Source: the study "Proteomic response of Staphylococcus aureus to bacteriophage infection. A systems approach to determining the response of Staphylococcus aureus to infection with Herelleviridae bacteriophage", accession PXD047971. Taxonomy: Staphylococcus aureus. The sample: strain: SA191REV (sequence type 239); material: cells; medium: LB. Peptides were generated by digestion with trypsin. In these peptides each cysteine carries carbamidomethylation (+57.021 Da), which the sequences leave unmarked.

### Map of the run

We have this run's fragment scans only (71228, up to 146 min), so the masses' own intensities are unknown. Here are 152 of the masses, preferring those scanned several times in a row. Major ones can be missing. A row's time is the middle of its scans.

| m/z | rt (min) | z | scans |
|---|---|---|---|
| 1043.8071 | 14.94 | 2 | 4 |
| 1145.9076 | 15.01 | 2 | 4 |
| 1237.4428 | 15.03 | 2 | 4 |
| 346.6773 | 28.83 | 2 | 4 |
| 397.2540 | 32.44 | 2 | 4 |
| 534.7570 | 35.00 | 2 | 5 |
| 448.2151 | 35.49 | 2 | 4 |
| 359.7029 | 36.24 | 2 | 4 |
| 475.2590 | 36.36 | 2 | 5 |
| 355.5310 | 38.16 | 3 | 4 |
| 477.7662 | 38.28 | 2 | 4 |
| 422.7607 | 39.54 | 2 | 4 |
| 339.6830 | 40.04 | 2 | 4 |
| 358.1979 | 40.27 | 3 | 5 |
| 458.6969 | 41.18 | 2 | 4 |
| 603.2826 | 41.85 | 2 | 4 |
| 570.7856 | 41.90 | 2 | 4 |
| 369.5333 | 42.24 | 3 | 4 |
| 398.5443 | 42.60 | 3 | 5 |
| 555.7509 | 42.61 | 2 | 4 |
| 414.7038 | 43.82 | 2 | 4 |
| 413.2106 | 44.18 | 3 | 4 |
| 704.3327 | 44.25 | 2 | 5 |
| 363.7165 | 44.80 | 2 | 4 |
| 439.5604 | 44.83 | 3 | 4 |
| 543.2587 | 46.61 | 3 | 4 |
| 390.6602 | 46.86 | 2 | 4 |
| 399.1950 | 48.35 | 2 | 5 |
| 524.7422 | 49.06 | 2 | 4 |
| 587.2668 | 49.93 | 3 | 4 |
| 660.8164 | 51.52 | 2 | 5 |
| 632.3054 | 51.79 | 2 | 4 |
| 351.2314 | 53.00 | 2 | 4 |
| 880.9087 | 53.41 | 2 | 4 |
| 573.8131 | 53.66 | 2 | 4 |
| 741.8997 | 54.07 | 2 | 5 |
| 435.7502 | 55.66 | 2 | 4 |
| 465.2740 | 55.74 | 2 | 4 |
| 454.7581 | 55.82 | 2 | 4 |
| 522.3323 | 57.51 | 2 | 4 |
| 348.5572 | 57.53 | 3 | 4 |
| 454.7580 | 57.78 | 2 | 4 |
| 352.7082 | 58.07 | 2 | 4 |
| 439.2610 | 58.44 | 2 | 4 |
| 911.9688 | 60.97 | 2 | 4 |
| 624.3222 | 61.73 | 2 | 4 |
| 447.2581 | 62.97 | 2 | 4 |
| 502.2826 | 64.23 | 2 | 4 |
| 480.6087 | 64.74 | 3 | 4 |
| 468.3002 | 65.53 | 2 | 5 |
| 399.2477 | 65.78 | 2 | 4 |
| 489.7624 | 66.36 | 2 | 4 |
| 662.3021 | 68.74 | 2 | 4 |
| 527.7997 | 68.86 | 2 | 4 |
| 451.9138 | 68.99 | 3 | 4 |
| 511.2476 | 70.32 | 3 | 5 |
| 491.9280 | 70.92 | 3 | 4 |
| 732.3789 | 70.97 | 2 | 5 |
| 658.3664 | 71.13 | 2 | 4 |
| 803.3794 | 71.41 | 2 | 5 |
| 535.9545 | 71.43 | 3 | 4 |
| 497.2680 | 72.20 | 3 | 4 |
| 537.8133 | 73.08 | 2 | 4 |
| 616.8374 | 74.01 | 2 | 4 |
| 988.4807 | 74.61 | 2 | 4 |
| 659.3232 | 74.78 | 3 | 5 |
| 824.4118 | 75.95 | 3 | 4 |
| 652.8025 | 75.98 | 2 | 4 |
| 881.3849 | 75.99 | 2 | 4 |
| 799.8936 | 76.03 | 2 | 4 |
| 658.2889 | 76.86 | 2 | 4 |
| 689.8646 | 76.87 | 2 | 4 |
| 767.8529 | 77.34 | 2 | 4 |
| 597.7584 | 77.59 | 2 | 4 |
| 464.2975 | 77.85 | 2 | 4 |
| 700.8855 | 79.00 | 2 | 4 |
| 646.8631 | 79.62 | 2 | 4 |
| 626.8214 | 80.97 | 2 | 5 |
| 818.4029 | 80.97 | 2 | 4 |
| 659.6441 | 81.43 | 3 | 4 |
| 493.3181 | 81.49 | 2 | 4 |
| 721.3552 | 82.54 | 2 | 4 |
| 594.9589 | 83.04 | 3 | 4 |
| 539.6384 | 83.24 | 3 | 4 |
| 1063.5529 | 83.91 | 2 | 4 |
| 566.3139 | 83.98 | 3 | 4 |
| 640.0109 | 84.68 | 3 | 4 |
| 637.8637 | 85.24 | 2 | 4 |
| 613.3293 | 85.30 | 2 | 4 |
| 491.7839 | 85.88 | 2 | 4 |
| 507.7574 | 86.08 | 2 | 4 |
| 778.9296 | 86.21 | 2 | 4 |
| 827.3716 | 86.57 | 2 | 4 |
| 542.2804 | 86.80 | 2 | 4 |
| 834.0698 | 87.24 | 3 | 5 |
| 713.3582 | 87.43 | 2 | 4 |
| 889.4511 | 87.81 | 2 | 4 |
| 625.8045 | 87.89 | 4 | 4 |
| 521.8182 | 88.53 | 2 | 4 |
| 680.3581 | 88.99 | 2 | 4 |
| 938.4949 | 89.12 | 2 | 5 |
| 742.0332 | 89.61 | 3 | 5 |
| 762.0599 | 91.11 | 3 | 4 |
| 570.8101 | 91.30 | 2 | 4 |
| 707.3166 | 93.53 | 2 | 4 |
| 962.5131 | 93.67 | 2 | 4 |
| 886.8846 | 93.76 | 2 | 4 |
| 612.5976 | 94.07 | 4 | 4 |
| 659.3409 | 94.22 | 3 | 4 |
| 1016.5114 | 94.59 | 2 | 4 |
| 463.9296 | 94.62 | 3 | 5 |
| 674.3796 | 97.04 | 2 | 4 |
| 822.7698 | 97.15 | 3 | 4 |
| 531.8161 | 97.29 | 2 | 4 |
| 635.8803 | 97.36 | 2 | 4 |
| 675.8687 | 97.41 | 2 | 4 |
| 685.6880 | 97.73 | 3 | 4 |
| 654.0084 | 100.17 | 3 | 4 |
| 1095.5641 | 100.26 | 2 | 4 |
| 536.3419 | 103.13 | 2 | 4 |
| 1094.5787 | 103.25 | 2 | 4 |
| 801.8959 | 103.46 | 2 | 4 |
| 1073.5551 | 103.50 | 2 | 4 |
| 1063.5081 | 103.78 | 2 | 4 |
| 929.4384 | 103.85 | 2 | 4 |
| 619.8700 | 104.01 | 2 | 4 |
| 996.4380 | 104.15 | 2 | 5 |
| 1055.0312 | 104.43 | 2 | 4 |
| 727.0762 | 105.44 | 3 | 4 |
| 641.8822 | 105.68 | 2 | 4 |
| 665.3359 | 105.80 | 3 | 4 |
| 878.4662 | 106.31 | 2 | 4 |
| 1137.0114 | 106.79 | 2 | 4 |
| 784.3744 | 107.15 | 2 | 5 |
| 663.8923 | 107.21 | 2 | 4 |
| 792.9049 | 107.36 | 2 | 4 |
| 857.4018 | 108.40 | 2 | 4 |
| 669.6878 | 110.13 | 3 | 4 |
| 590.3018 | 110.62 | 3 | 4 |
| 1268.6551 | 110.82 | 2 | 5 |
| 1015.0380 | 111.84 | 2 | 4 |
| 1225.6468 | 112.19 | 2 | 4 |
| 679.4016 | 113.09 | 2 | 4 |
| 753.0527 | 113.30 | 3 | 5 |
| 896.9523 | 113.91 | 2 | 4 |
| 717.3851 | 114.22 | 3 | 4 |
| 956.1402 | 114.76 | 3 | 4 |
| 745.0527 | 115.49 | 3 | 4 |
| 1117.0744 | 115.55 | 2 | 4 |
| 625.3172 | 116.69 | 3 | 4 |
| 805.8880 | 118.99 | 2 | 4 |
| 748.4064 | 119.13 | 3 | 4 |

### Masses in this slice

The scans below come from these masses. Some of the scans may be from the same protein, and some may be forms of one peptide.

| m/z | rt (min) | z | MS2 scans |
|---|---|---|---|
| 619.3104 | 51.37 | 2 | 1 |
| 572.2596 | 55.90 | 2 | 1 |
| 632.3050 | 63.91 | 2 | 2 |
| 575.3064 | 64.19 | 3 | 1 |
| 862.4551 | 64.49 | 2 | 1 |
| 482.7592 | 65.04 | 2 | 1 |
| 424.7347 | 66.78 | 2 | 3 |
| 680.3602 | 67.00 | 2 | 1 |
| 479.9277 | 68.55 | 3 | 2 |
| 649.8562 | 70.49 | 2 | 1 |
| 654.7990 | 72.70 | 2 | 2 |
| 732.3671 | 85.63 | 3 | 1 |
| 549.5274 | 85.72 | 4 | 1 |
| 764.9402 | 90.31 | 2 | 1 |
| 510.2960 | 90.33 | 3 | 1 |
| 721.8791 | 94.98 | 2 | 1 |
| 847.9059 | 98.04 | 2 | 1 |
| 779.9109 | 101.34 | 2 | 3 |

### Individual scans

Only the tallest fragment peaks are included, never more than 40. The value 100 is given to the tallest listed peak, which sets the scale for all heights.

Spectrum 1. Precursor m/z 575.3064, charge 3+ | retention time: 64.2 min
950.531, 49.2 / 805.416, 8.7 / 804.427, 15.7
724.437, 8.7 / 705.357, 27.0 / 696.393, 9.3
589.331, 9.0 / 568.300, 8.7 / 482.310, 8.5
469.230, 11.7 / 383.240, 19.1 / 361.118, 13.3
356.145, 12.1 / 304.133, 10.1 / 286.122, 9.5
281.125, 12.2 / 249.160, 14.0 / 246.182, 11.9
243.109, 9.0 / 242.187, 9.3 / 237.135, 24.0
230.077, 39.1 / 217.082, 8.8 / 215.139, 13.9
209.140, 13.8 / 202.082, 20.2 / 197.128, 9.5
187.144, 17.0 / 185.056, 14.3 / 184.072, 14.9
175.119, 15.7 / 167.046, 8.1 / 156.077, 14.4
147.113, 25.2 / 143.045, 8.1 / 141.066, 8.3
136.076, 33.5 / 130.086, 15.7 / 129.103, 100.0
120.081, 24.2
Possible identities:
1. NDMATIKPEEIVHVK, probability 99%
Source protein: 3'-5' exoribonuclease YhaM (yhaM, A0A641A5C2)
Matched peaks: [(129.10, "y1-H2O"), (130.09, "y1-NH3"), (147.11, "y1"), (202.08, "a2"), (230.08, "b2"), (246.18, "y2"), (286.12, "internal-MAT-H2O"), (304.13, "internal-MAT"), (356.15, "internal-PEE"), (361.12, "b3"), (383.24, "y3"), (469.23, "internal-PEEI"), (482.31, "y4"), (568.30, "internal-PEEIV"), (705.36, "internal-PEEIVH"), (724.44, "y6"), (950.53, "y8")]

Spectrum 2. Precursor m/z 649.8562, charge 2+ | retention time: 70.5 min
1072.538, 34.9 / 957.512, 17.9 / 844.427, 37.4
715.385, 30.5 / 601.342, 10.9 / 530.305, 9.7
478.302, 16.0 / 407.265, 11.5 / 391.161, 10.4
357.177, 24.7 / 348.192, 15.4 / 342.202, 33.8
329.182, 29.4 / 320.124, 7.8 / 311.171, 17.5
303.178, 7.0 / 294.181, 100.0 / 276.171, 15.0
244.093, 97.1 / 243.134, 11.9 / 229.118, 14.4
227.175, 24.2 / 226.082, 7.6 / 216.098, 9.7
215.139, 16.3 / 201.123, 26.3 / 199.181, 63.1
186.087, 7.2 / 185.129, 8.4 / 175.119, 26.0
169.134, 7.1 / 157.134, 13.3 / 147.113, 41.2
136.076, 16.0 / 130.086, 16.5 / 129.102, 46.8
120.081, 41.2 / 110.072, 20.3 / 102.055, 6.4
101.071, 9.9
Possible identities:
1. LLDIENANLQR, probability 99%
Source protein: 3'-5' exoribonuclease YhaM (yhaM, A0A641A5C2)
Matched peaks: [(101.07, "Imm-Q"), (102.06, "Imm-E"), (175.12, "y1"), (199.18, "a2"), (227.18, "b2"), (303.18, "y2"), (342.20, "b3"), (357.18, "internal-IEN"), (530.31, "y4"), (601.34, "y5"), (715.39, "y6"), (844.43, "y7"), (957.51, "y8"), (1072.54, "y9")]

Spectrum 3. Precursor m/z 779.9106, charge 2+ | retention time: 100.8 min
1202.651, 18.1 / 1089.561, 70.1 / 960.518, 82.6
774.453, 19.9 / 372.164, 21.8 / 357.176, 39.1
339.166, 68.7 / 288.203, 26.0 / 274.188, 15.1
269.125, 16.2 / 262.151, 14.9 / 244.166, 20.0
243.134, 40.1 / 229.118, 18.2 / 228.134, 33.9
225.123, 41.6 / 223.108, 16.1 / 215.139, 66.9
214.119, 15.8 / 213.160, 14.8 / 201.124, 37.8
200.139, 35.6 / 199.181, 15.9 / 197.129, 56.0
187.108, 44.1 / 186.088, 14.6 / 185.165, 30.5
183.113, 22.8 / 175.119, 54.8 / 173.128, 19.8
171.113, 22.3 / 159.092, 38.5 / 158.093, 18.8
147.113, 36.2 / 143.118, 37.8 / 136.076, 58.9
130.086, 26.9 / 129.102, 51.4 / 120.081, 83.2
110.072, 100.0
Possible identities:
1. ELNIEGEEIMLLR, probability 99%
Source protein: 3'-5' exoribonuclease YhaM (yhaM, A0A641A5C2)
Matched peaks: [(158.09, "y1-NH3"), (175.12, "y1"), (215.14, "a2"), (225.12, "b2-H2O"), (243.13, "b2"), (288.20, "y2"), (339.17, "b3-H2O"), (357.18, "b3"), (774.45, "y6"), (960.52, "y8"), (1089.56, "y9"), (1202.65, "y10")]

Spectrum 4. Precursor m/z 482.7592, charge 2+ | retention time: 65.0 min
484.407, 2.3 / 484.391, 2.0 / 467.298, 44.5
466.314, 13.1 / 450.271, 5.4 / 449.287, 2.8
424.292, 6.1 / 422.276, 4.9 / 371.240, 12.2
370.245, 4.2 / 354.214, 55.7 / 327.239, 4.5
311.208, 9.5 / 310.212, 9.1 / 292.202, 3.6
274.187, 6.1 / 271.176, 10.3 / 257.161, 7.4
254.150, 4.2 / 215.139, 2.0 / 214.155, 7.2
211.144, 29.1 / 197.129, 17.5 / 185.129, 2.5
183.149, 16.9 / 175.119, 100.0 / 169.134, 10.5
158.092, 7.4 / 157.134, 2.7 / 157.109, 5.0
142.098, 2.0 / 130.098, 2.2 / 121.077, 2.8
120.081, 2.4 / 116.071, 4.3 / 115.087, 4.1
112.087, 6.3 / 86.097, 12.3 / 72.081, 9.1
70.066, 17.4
Possible identities:
1. LAEIFSER, probability 40%
Source protein: assimilatory sulfite reductase (NADPH) (EIH03_03745, A0AB37XUT3), if the peptide is right
Matched peaks: [(86.10, "Imm-L/I"), (112.09, "Imm-R-NH3"), (120.08, "Imm-F"), (157.11, "y1-H2O"), (157.13, "a2"), (158.09, "y1-NH3"), (175.12, "y1"), (185.13, "b2")]

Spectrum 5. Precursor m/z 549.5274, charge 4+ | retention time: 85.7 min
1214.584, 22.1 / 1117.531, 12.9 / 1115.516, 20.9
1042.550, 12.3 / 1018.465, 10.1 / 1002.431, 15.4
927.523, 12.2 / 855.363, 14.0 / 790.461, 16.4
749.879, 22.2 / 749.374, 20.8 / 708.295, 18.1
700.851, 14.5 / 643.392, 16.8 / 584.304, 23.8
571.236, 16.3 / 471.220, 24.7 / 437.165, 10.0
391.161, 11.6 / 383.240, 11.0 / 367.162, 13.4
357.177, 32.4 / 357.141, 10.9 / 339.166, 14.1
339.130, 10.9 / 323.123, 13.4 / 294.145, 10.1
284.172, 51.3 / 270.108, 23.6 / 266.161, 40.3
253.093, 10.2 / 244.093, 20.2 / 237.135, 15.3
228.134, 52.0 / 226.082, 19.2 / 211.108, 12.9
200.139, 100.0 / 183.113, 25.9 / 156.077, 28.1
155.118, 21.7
Possible identities:
1. NIENLNPGDSVDHFFLVHK, probability 99%
Source protein: 3'-5' exoribonuclease YhaM (yhaM, A0A641A5C2)
Matched peaks: [(200.14, "a2"), (211.11, "b2-NH3"), (226.08, "internal-EN-H2O"), (228.13, "b2"), (237.14, "internal-VH"), (244.09, "internal-EN"), (253.09, "internal-DH"), (266.16, "y2-H2O"), (270.11, "internal-PGD"), (284.17, "y2"), (339.17, "b3-H2O"), (357.14, "internal-PGDS"), (357.18, "b3"), (383.24, "y3"), (471.22, "b4"), (571.24, "internal-PGDSVD"), (584.30, "b5"), (643.39, "y5"), (700.85, "y12++"), (749.37, "y13++"), (749.88, "y13++ iso1"), (790.46, "y6"), (927.52, "y7"), (1042.55, "y8")]

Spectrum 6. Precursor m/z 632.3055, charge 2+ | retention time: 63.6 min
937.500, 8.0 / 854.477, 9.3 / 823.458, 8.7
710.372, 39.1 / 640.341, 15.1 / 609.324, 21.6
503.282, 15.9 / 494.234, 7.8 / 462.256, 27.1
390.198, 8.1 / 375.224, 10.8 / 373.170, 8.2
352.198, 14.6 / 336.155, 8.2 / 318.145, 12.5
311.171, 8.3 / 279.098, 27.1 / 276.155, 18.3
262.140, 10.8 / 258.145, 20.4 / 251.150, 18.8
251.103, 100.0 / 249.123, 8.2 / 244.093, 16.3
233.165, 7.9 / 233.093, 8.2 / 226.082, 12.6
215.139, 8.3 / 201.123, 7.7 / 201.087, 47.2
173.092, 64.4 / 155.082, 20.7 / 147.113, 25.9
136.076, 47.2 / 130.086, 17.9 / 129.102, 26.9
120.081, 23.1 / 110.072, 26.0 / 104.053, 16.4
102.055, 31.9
Possible identities:
1. DYMTLHLQDK, probability 99%
Source protein: 3'-5' exoribonuclease YhaM (yhaM, A0A641A5C2)
Matched peaks: [(104.05, "Imm-M"), (110.07, "Imm-H"), (129.10, "y1-H2O"), (130.09, "y1-NH3"), (136.08, "Imm-Y"), (147.11, "y1"), (251.10, "a2"), (262.14, "y2"), (279.10, "b2"), (352.20, "internal-TLH"), (373.17, "y3-NH3"), (390.20, "y3"), (494.23, "internal-HLQD"), (503.28, "y4"), (640.34, "y5"), (854.48, "y7")]

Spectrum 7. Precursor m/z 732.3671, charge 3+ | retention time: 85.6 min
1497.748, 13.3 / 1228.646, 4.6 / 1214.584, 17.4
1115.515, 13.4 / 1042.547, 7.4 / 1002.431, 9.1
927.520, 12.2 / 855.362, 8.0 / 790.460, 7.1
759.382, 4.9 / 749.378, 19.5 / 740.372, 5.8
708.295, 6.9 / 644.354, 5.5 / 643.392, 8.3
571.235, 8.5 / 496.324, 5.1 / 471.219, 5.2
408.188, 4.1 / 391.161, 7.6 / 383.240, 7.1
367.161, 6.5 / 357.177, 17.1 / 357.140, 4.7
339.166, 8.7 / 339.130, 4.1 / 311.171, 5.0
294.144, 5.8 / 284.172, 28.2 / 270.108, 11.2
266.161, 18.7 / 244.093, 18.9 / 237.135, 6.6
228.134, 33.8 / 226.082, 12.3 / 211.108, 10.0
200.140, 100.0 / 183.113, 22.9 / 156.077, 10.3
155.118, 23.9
Same neutral mass as scan 5, in a different charge state and at about the same time. Shared peaks include that scan's b4, y2, y3, y5, y6, y7, y8 and y13++.
Possible identities:
1. NIENLNPGDSVDHFFLVHK, probability 99%
Source protein: 3'-5' exoribonuclease YhaM (yhaM, A0A641A5C2)
Matched peaks: [(200.14, "a2"), (211.11, "b2-NH3"), (226.08, "internal-EN-H2O"), (228.13, "b2"), (237.14, "internal-VH"), (244.09, "internal-EN"), (266.16, "y2-H2O"), (270.11, "internal-PGD"), (284.17, "y2"), (339.17, "b3-H2O"), (357.14, "internal-PGDS"), (357.18, "b3"), (383.24, "y3"), (471.22, "b4"), (496.32, "y4"), (571.24, "internal-PGDSVD"), (643.39, "y5"), (740.37, "y13-H2O++"), (749.38, "y13++"), (790.46, "y6"), (927.52, "y7"), (1042.55, "y8"), (1228.65, "y10"), (1497.75, "y13")]

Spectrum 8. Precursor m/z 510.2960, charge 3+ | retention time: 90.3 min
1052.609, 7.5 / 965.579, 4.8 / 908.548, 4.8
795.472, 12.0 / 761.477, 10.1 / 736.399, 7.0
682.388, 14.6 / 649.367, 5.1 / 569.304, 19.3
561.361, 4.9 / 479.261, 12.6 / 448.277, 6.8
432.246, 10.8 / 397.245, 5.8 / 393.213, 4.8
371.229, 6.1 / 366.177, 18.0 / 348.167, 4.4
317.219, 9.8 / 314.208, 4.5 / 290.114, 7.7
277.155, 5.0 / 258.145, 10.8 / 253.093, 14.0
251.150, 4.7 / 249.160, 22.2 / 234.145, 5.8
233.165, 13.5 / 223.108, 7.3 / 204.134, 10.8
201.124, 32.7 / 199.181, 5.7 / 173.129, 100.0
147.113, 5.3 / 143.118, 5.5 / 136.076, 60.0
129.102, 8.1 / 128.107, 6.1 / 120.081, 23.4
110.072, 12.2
Possible identities:
1. SLLYSGIILHDIGK, probability 99%
Source protein: 3'-5' exoribonuclease YhaM (yhaM, A0A641A5C2)
Matched peaks: [(110.07, "Imm-H"), (129.10, "y1-H2O"), (136.08, "Imm-Y"), (147.11, "y1"), (173.13, "a2"), (201.12, "b2"), (204.13, "y2"), (249.16, "internal-LY-CO"), (251.15, "internal-LH"), (253.09, "internal-HD"), (258.15, "internal-SGI"), (277.16, "internal-LY"), (314.21, "b3"), (317.22, "y3"), (366.18, "internal-LHD"), (371.23, "internal-SGII"), (432.25, "y4"), (479.26, "internal-ILHD"), (569.30, "y5"), (682.39, "y6"), (795.47, "y7"), (965.58, "y9"), (1052.61, "y10")]

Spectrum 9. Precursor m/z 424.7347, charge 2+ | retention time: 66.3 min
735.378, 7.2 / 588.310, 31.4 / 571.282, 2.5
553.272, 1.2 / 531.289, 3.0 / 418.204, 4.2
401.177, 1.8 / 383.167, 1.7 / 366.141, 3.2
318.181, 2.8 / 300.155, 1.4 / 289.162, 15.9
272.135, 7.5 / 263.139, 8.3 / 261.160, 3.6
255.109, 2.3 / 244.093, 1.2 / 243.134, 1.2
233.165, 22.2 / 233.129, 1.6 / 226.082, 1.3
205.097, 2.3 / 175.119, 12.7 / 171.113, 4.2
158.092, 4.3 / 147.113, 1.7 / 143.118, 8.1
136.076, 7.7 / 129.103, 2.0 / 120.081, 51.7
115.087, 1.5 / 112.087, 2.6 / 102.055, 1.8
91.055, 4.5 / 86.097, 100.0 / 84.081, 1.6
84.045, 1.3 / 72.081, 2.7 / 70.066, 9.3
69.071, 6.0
Possible identities:
1. IFGLENR, probability 99%
Source protein: 3'-5' exoribonuclease YhaM (yhaM, A0A641A5C2)
Matched peaks: [(84.05, "Imm-E-H2O"), (86.10, "Imm-L/I"), (102.06, "Imm-E"), (112.09, "Imm-R-NH3"), (120.08, "Imm-F"), (143.12, "internal-GL-CO"), (158.09, "y1-NH3"), (171.11, "internal-GL"), (175.12, "y1"), (205.10, "internal-FG"), (226.08, "internal-EN-H2O"), (233.17, "a2"), (243.13, "internal-LE"), (244.09, "internal-EN"), (261.16, "b2"), (272.14, "y2-NH3"), (289.16, "y2"), (300.16, "internal-GLE"), (318.18, "b3"), (401.18, "y3-NH3"), (418.20, "y3"), (531.29, "y4"), (571.28, "y5-NH3"), (588.31, "y5"), (735.38, "y6")]

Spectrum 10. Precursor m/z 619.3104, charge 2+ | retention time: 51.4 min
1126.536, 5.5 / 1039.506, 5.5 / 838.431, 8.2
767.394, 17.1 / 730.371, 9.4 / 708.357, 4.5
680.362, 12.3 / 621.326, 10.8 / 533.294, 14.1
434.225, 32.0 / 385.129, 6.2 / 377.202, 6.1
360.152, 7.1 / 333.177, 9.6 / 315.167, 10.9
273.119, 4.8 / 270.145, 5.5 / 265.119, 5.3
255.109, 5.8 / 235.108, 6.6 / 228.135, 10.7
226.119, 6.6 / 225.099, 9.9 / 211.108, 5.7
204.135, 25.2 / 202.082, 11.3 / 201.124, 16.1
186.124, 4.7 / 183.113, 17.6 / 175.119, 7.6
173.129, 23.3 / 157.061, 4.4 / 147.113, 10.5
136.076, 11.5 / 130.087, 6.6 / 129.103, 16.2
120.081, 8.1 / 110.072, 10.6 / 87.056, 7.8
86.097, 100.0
Possible identities:
1. LNTSNSPFTEK, probability 90%
Source protein: assimilatory sulfite reductase (NADPH) (EIH03_03745, A0AB37XUT3)
Matched peaks: [(86.10, "Imm-L/I"), (87.06, "Imm-N"), (120.08, "Imm-F"), (129.10, "y1-H2O"), (130.09, "y1-NH3"), (147.11, "y1"), (211.11, "b2-NH3"), (228.14, "b2"), (377.20, "y3"), (621.33, "y5"), (708.36, "y6")]

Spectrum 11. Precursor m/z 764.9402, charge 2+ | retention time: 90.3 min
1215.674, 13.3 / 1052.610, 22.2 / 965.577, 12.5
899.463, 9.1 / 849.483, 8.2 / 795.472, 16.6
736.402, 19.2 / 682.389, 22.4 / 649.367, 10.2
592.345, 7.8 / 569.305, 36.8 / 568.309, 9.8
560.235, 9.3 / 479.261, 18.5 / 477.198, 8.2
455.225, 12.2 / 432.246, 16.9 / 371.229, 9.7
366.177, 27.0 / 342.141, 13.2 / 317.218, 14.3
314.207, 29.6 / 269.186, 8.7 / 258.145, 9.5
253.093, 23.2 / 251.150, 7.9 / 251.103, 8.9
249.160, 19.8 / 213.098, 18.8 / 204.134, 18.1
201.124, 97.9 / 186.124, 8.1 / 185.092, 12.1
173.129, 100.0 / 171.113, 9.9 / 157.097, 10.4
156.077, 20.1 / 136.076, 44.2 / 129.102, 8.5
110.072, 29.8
The same neutral mass as scan 8, at another charge and at about the same time. Shared peaks include scan 8's y2, y3, y4, y5, y6, y7, y9 and y10.
Possible identities:
1. SLLYSGIILHDIGK, probability 99%
Source protein: 3'-5' exoribonuclease YhaM (yhaM, A0A641A5C2)
Matched peaks: [(110.07, "Imm-H"), (129.10, "y1-H2O"), (136.08, "Imm-Y"), (171.11, "internal-GI"), (173.13, "a2"), (186.12, "y2-H2O"), (201.12, "b2"), (204.13, "y2"), (251.10, "internal-YS"), (251.15, "internal-LH"), (253.09, "internal-HD"), (258.15, "internal-SGI"), (314.21, "b3"), (317.22, "y3"), (366.18, "internal-LHD"), (371.23, "internal-SGII"), (432.25, "y4"), (479.26, "internal-ILHD"), (569.31, "y5"), (682.39, "y6"), (795.47, "y7"), (965.58, "y9"), (1052.61, "y10"), (1215.67, "y11")]

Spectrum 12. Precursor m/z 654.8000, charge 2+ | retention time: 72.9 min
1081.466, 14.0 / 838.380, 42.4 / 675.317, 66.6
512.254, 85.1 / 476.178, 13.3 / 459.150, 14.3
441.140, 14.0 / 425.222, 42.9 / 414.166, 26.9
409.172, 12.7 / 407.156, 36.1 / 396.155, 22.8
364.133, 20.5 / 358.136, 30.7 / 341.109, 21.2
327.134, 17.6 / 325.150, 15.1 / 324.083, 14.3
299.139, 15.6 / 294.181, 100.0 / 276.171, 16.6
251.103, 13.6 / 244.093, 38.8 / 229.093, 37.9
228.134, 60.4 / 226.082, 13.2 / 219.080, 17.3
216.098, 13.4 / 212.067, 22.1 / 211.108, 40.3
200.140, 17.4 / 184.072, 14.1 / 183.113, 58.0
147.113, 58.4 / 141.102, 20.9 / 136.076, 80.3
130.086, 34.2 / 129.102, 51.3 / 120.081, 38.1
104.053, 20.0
Possible identities: unassigned

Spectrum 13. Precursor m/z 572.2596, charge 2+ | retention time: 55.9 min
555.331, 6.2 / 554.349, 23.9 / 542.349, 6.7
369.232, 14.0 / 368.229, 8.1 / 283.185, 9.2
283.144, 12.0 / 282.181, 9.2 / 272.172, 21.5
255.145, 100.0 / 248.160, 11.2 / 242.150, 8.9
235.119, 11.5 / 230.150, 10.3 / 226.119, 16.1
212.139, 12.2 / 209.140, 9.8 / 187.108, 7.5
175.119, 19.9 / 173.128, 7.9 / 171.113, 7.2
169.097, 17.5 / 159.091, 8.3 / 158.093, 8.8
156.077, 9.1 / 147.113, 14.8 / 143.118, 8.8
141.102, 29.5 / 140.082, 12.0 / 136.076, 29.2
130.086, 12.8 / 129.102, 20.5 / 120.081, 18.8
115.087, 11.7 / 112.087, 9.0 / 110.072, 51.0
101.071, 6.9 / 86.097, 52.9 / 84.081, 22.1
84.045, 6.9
Possible identities:
1. FYTYPAASSH, probability 25%
Source protein: 3'-5' exoribonuclease YhaM (yhaM, A0A641A5C2), if the peptide is right
Matched peaks: [(110.07, "Imm-H"), (120.08, "Imm-F"), (136.08, "Imm-Y"), (156.08, "y1"), (283.14, "a2")]

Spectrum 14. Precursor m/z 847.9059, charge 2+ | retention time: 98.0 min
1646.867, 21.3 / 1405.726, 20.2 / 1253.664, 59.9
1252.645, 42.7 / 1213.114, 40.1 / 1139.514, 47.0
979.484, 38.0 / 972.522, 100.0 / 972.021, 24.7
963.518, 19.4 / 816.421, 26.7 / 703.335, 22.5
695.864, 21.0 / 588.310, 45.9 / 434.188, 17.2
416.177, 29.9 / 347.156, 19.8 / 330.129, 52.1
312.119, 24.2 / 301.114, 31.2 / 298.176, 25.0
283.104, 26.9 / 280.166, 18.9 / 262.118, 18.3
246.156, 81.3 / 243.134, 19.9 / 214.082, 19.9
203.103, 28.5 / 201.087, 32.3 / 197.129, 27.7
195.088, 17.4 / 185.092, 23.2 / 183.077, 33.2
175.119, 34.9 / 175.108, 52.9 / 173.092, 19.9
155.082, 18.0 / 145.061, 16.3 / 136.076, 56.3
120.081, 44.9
Possible identities:
1. EAEILCYIDNIDAR, probability 99%
Source protein: 3'-5' exoribonuclease YhaM (yhaM, A0A641A5C2)
Matched peaks: [(136.08, "Imm-Y"), (173.09, "a2"), (175.12, "y1"), (183.08, "b2-H2O"), (201.09, "b2"), (246.16, "y2"), (312.12, "b3-H2O"), (330.13, "b3"), (588.31, "y5"), (703.34, "y6"), (816.42, "y7"), (979.48, "y8"), (1139.51, "y9")]

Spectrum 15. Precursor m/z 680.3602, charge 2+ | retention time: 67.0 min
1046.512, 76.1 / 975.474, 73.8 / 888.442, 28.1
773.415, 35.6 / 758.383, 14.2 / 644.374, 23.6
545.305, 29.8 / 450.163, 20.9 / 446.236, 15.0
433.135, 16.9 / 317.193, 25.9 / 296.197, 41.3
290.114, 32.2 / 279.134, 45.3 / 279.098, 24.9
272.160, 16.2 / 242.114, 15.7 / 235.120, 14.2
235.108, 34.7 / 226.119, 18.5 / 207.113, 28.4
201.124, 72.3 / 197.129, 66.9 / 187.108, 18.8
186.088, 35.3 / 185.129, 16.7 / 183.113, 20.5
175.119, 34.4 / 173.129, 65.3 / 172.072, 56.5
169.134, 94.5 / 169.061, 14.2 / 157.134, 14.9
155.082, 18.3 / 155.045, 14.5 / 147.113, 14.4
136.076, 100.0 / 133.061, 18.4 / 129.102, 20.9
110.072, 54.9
Possible identities:
1. ISIASDEVVEAAR, probability 99%
Source protein: 3'-5' exoribonuclease YhaM (yhaM, A0A641A5C2)
Matched peaks: [(173.13, "a2"), (175.12, "y1"), (183.11, "b2-H2O"), (201.12, "b2"), (272.16, "internal-SIA"), (296.20, "b3-H2O"), (317.19, "y3"), (446.24, "y4"), (545.31, "y5"), (644.37, "y6"), (773.42, "y7"), (888.44, "y8"), (975.47, "y9"), (1046.51, "y10")]

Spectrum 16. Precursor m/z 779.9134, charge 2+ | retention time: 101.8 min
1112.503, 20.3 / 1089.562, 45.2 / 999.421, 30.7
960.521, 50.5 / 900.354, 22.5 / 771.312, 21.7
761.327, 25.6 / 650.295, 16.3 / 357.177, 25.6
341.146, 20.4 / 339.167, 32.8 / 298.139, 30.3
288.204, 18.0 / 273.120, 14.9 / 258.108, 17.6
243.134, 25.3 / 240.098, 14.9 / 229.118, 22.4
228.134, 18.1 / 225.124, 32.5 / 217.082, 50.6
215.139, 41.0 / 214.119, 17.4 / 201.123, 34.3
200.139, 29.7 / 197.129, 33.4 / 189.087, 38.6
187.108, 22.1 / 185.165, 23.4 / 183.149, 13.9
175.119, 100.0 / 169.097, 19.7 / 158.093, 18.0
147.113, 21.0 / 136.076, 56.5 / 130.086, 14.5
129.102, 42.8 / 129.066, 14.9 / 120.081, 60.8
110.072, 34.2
The same precursor as scan 3. Shared peaks include scan 3's b2, b3, y1, y2, y8 and y9.
Possible identities:
1. ELNIEGEEIMLLR, probability 99%
Source protein: 3'-5' exoribonuclease YhaM (yhaM, A0A641A5C2)
Matched peaks: [(158.09, "y1-NH3"), (175.12, "y1"), (215.14, "a2"), (225.12, "b2-H2O"), (243.13, "b2"), (288.20, "y2"), (339.17, "b3-H2O"), (357.18, "b3"), (960.52, "y8"), (1089.56, "y9")]

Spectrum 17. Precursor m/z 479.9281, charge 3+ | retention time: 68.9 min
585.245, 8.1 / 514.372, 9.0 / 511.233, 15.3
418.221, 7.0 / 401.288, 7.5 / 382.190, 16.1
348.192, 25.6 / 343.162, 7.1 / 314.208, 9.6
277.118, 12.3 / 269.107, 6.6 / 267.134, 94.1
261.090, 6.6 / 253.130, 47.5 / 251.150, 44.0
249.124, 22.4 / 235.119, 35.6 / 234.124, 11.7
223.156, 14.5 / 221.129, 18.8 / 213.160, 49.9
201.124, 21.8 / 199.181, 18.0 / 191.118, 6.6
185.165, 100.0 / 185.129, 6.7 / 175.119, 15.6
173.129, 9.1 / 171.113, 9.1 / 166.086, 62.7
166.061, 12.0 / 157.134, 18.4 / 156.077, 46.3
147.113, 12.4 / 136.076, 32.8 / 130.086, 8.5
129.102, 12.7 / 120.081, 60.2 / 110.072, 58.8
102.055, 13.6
Possible identities:
1. HISQEEAELLLR, probability 90%
Source protein: assimilatory sulfite reductase (NADPH) (EIH03_03745, A0AB37XUT3)
Matched peaks: [(102.06, "Imm-E"), (110.07, "Imm-H"), (175.12, "y1"), (223.16, "a2"), (251.15, "b2"), (401.29, "y3"), (514.37, "y4")]

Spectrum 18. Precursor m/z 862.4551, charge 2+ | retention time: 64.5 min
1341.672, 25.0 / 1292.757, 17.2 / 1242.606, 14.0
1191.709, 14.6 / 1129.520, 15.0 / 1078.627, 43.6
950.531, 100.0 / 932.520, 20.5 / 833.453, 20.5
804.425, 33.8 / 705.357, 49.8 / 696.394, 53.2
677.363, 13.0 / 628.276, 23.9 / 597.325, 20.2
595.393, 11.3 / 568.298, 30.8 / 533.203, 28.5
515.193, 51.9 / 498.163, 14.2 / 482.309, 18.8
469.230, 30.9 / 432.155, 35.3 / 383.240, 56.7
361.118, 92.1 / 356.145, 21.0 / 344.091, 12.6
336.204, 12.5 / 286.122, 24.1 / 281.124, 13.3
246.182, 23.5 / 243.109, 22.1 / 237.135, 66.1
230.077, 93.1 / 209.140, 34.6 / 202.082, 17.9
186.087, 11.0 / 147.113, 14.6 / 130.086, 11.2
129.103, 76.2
Same neutral mass as scan 1, in a different charge state and at about the same time. Recurring here: scan 1's b2, b3, y1, y2, y3, y4 and y8.
Possible identities:
1. NDMATIKPEEIVHVK, probability 99%
Source protein: 3'-5' exoribonuclease YhaM (yhaM, A0A641A5C2)
Matched peaks: [(129.10, "y1-H2O"), (130.09, "y1-NH3"), (147.11, "y1"), (202.08, "a2"), (209.14, "internal-VH-CO"), (230.08, "b2"), (237.14, "internal-VH"), (246.18, "y2"), (336.20, "internal-VHV"), (344.09, "b3-NH3"), (356.15, "internal-PEE"), (361.12, "b3"), (383.24, "y3"), (432.16, "b4"), (469.23, "internal-PEEI"), (482.31, "y4"), (515.19, "b5-H2O"), (533.20, "b5"), (568.30, "internal-PEEIV"), (595.39, "y5"), (628.28, "b6-H2O"), (705.36, "internal-PEEIVH"), (932.52, "y8-H2O"), (950.53, "y8"), (1078.63, "y9"), (1129.52, "b10"), (1191.71, "y10"), (1242.61, "b11"), (1292.76, "y11"), (1341.67, "b12")]

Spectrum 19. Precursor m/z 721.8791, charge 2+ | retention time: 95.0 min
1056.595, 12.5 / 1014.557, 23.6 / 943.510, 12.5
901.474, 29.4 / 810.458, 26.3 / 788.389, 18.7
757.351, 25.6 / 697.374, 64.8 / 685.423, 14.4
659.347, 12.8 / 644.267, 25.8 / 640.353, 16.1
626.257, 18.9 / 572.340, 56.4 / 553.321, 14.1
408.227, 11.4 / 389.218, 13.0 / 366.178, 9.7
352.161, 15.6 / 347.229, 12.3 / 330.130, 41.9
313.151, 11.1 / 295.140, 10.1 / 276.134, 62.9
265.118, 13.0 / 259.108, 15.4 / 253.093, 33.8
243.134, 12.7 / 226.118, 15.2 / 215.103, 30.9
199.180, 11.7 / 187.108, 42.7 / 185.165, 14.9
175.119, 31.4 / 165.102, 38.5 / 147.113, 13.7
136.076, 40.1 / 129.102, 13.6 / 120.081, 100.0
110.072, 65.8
Possible identities:
1. DVDVLLENLGAER, probability 99%
Source protein: assimilatory sulfite reductase (NADPH) (EIH03_03745, A0AB37XUT3)
Matched peaks: [(175.12, "y1"), (187.11, "a2"), (215.10, "b2"), (330.13, "b3"), (659.35, "y6"), (788.39, "y7"), (901.47, "y8"), (1014.56, "y9")]

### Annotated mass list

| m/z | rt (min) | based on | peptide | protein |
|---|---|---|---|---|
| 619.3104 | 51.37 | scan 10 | LNTSNSPFTEK | assimilatory sulfite reductase (NADPH) (A0AB37XUT3) |
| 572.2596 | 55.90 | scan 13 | FYTYPAASSH (only a guess) | yhaM, if the peptide is right |
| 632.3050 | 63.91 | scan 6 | DYMTLHLQDK | yhaM |
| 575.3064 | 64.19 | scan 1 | NDMATIKPEEIVHVK | yhaM |
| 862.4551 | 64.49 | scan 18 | NDMATIKPEEIVHVK | yhaM |
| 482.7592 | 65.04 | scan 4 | LAEIFSER (only a guess) | assimilatory sulfite reductase (NADPH) (A0AB37XUT3), if the peptide is right |
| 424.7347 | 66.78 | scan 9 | IFGLENR | yhaM |
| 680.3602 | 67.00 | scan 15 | ISIASDEVVEAAR | yhaM |
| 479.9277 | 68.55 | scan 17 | HISQEEAELLLR | assimilatory sulfite reductase (NADPH) (A0AB37XUT3) |
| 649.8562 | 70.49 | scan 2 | LLDIENANLQR | yhaM |
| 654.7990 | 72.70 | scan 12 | not assigned | - |
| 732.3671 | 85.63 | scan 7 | NIENLNPGDSVDHFFLVHK | yhaM |
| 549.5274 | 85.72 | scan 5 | NIENLNPGDSVDHFFLVHK | yhaM |
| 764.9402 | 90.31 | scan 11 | SLLYSGIILHDIGK | yhaM |
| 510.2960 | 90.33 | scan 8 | SLLYSGIILHDIGK | yhaM |
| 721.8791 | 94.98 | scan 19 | DVDVLLENLGAER | assimilatory sulfite reductase (NADPH) (A0AB37XUT3) |
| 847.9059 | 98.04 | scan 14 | EAEILCYIDNIDAR | yhaM |
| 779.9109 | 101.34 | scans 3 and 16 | ELNIEGEEIMLLR | yhaM |

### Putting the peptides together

- Scans 1, 2, 3, 5, 6, 7, 8, 9, 11, 14, 15, 16 and 18: 9 peptides of 3'-5' exoribonuclease YhaM (yhaM, A0A641A5C2). These scans cover residues 3-21, 32-41, 55-69, 119-129, 183-196, 218-243, 265-278 and 298-304 of its 313 residues. Scan 13 may belong here too.
- Scans 10, 17 and 19: 3 peptides of assimilatory sulfite reductase (NADPH) (EIH03_03745, A0AB37XUT3). These scans cover residues 3-13, 192-204 and 602-613 of its 626 residues. Scan 4 may belong here too.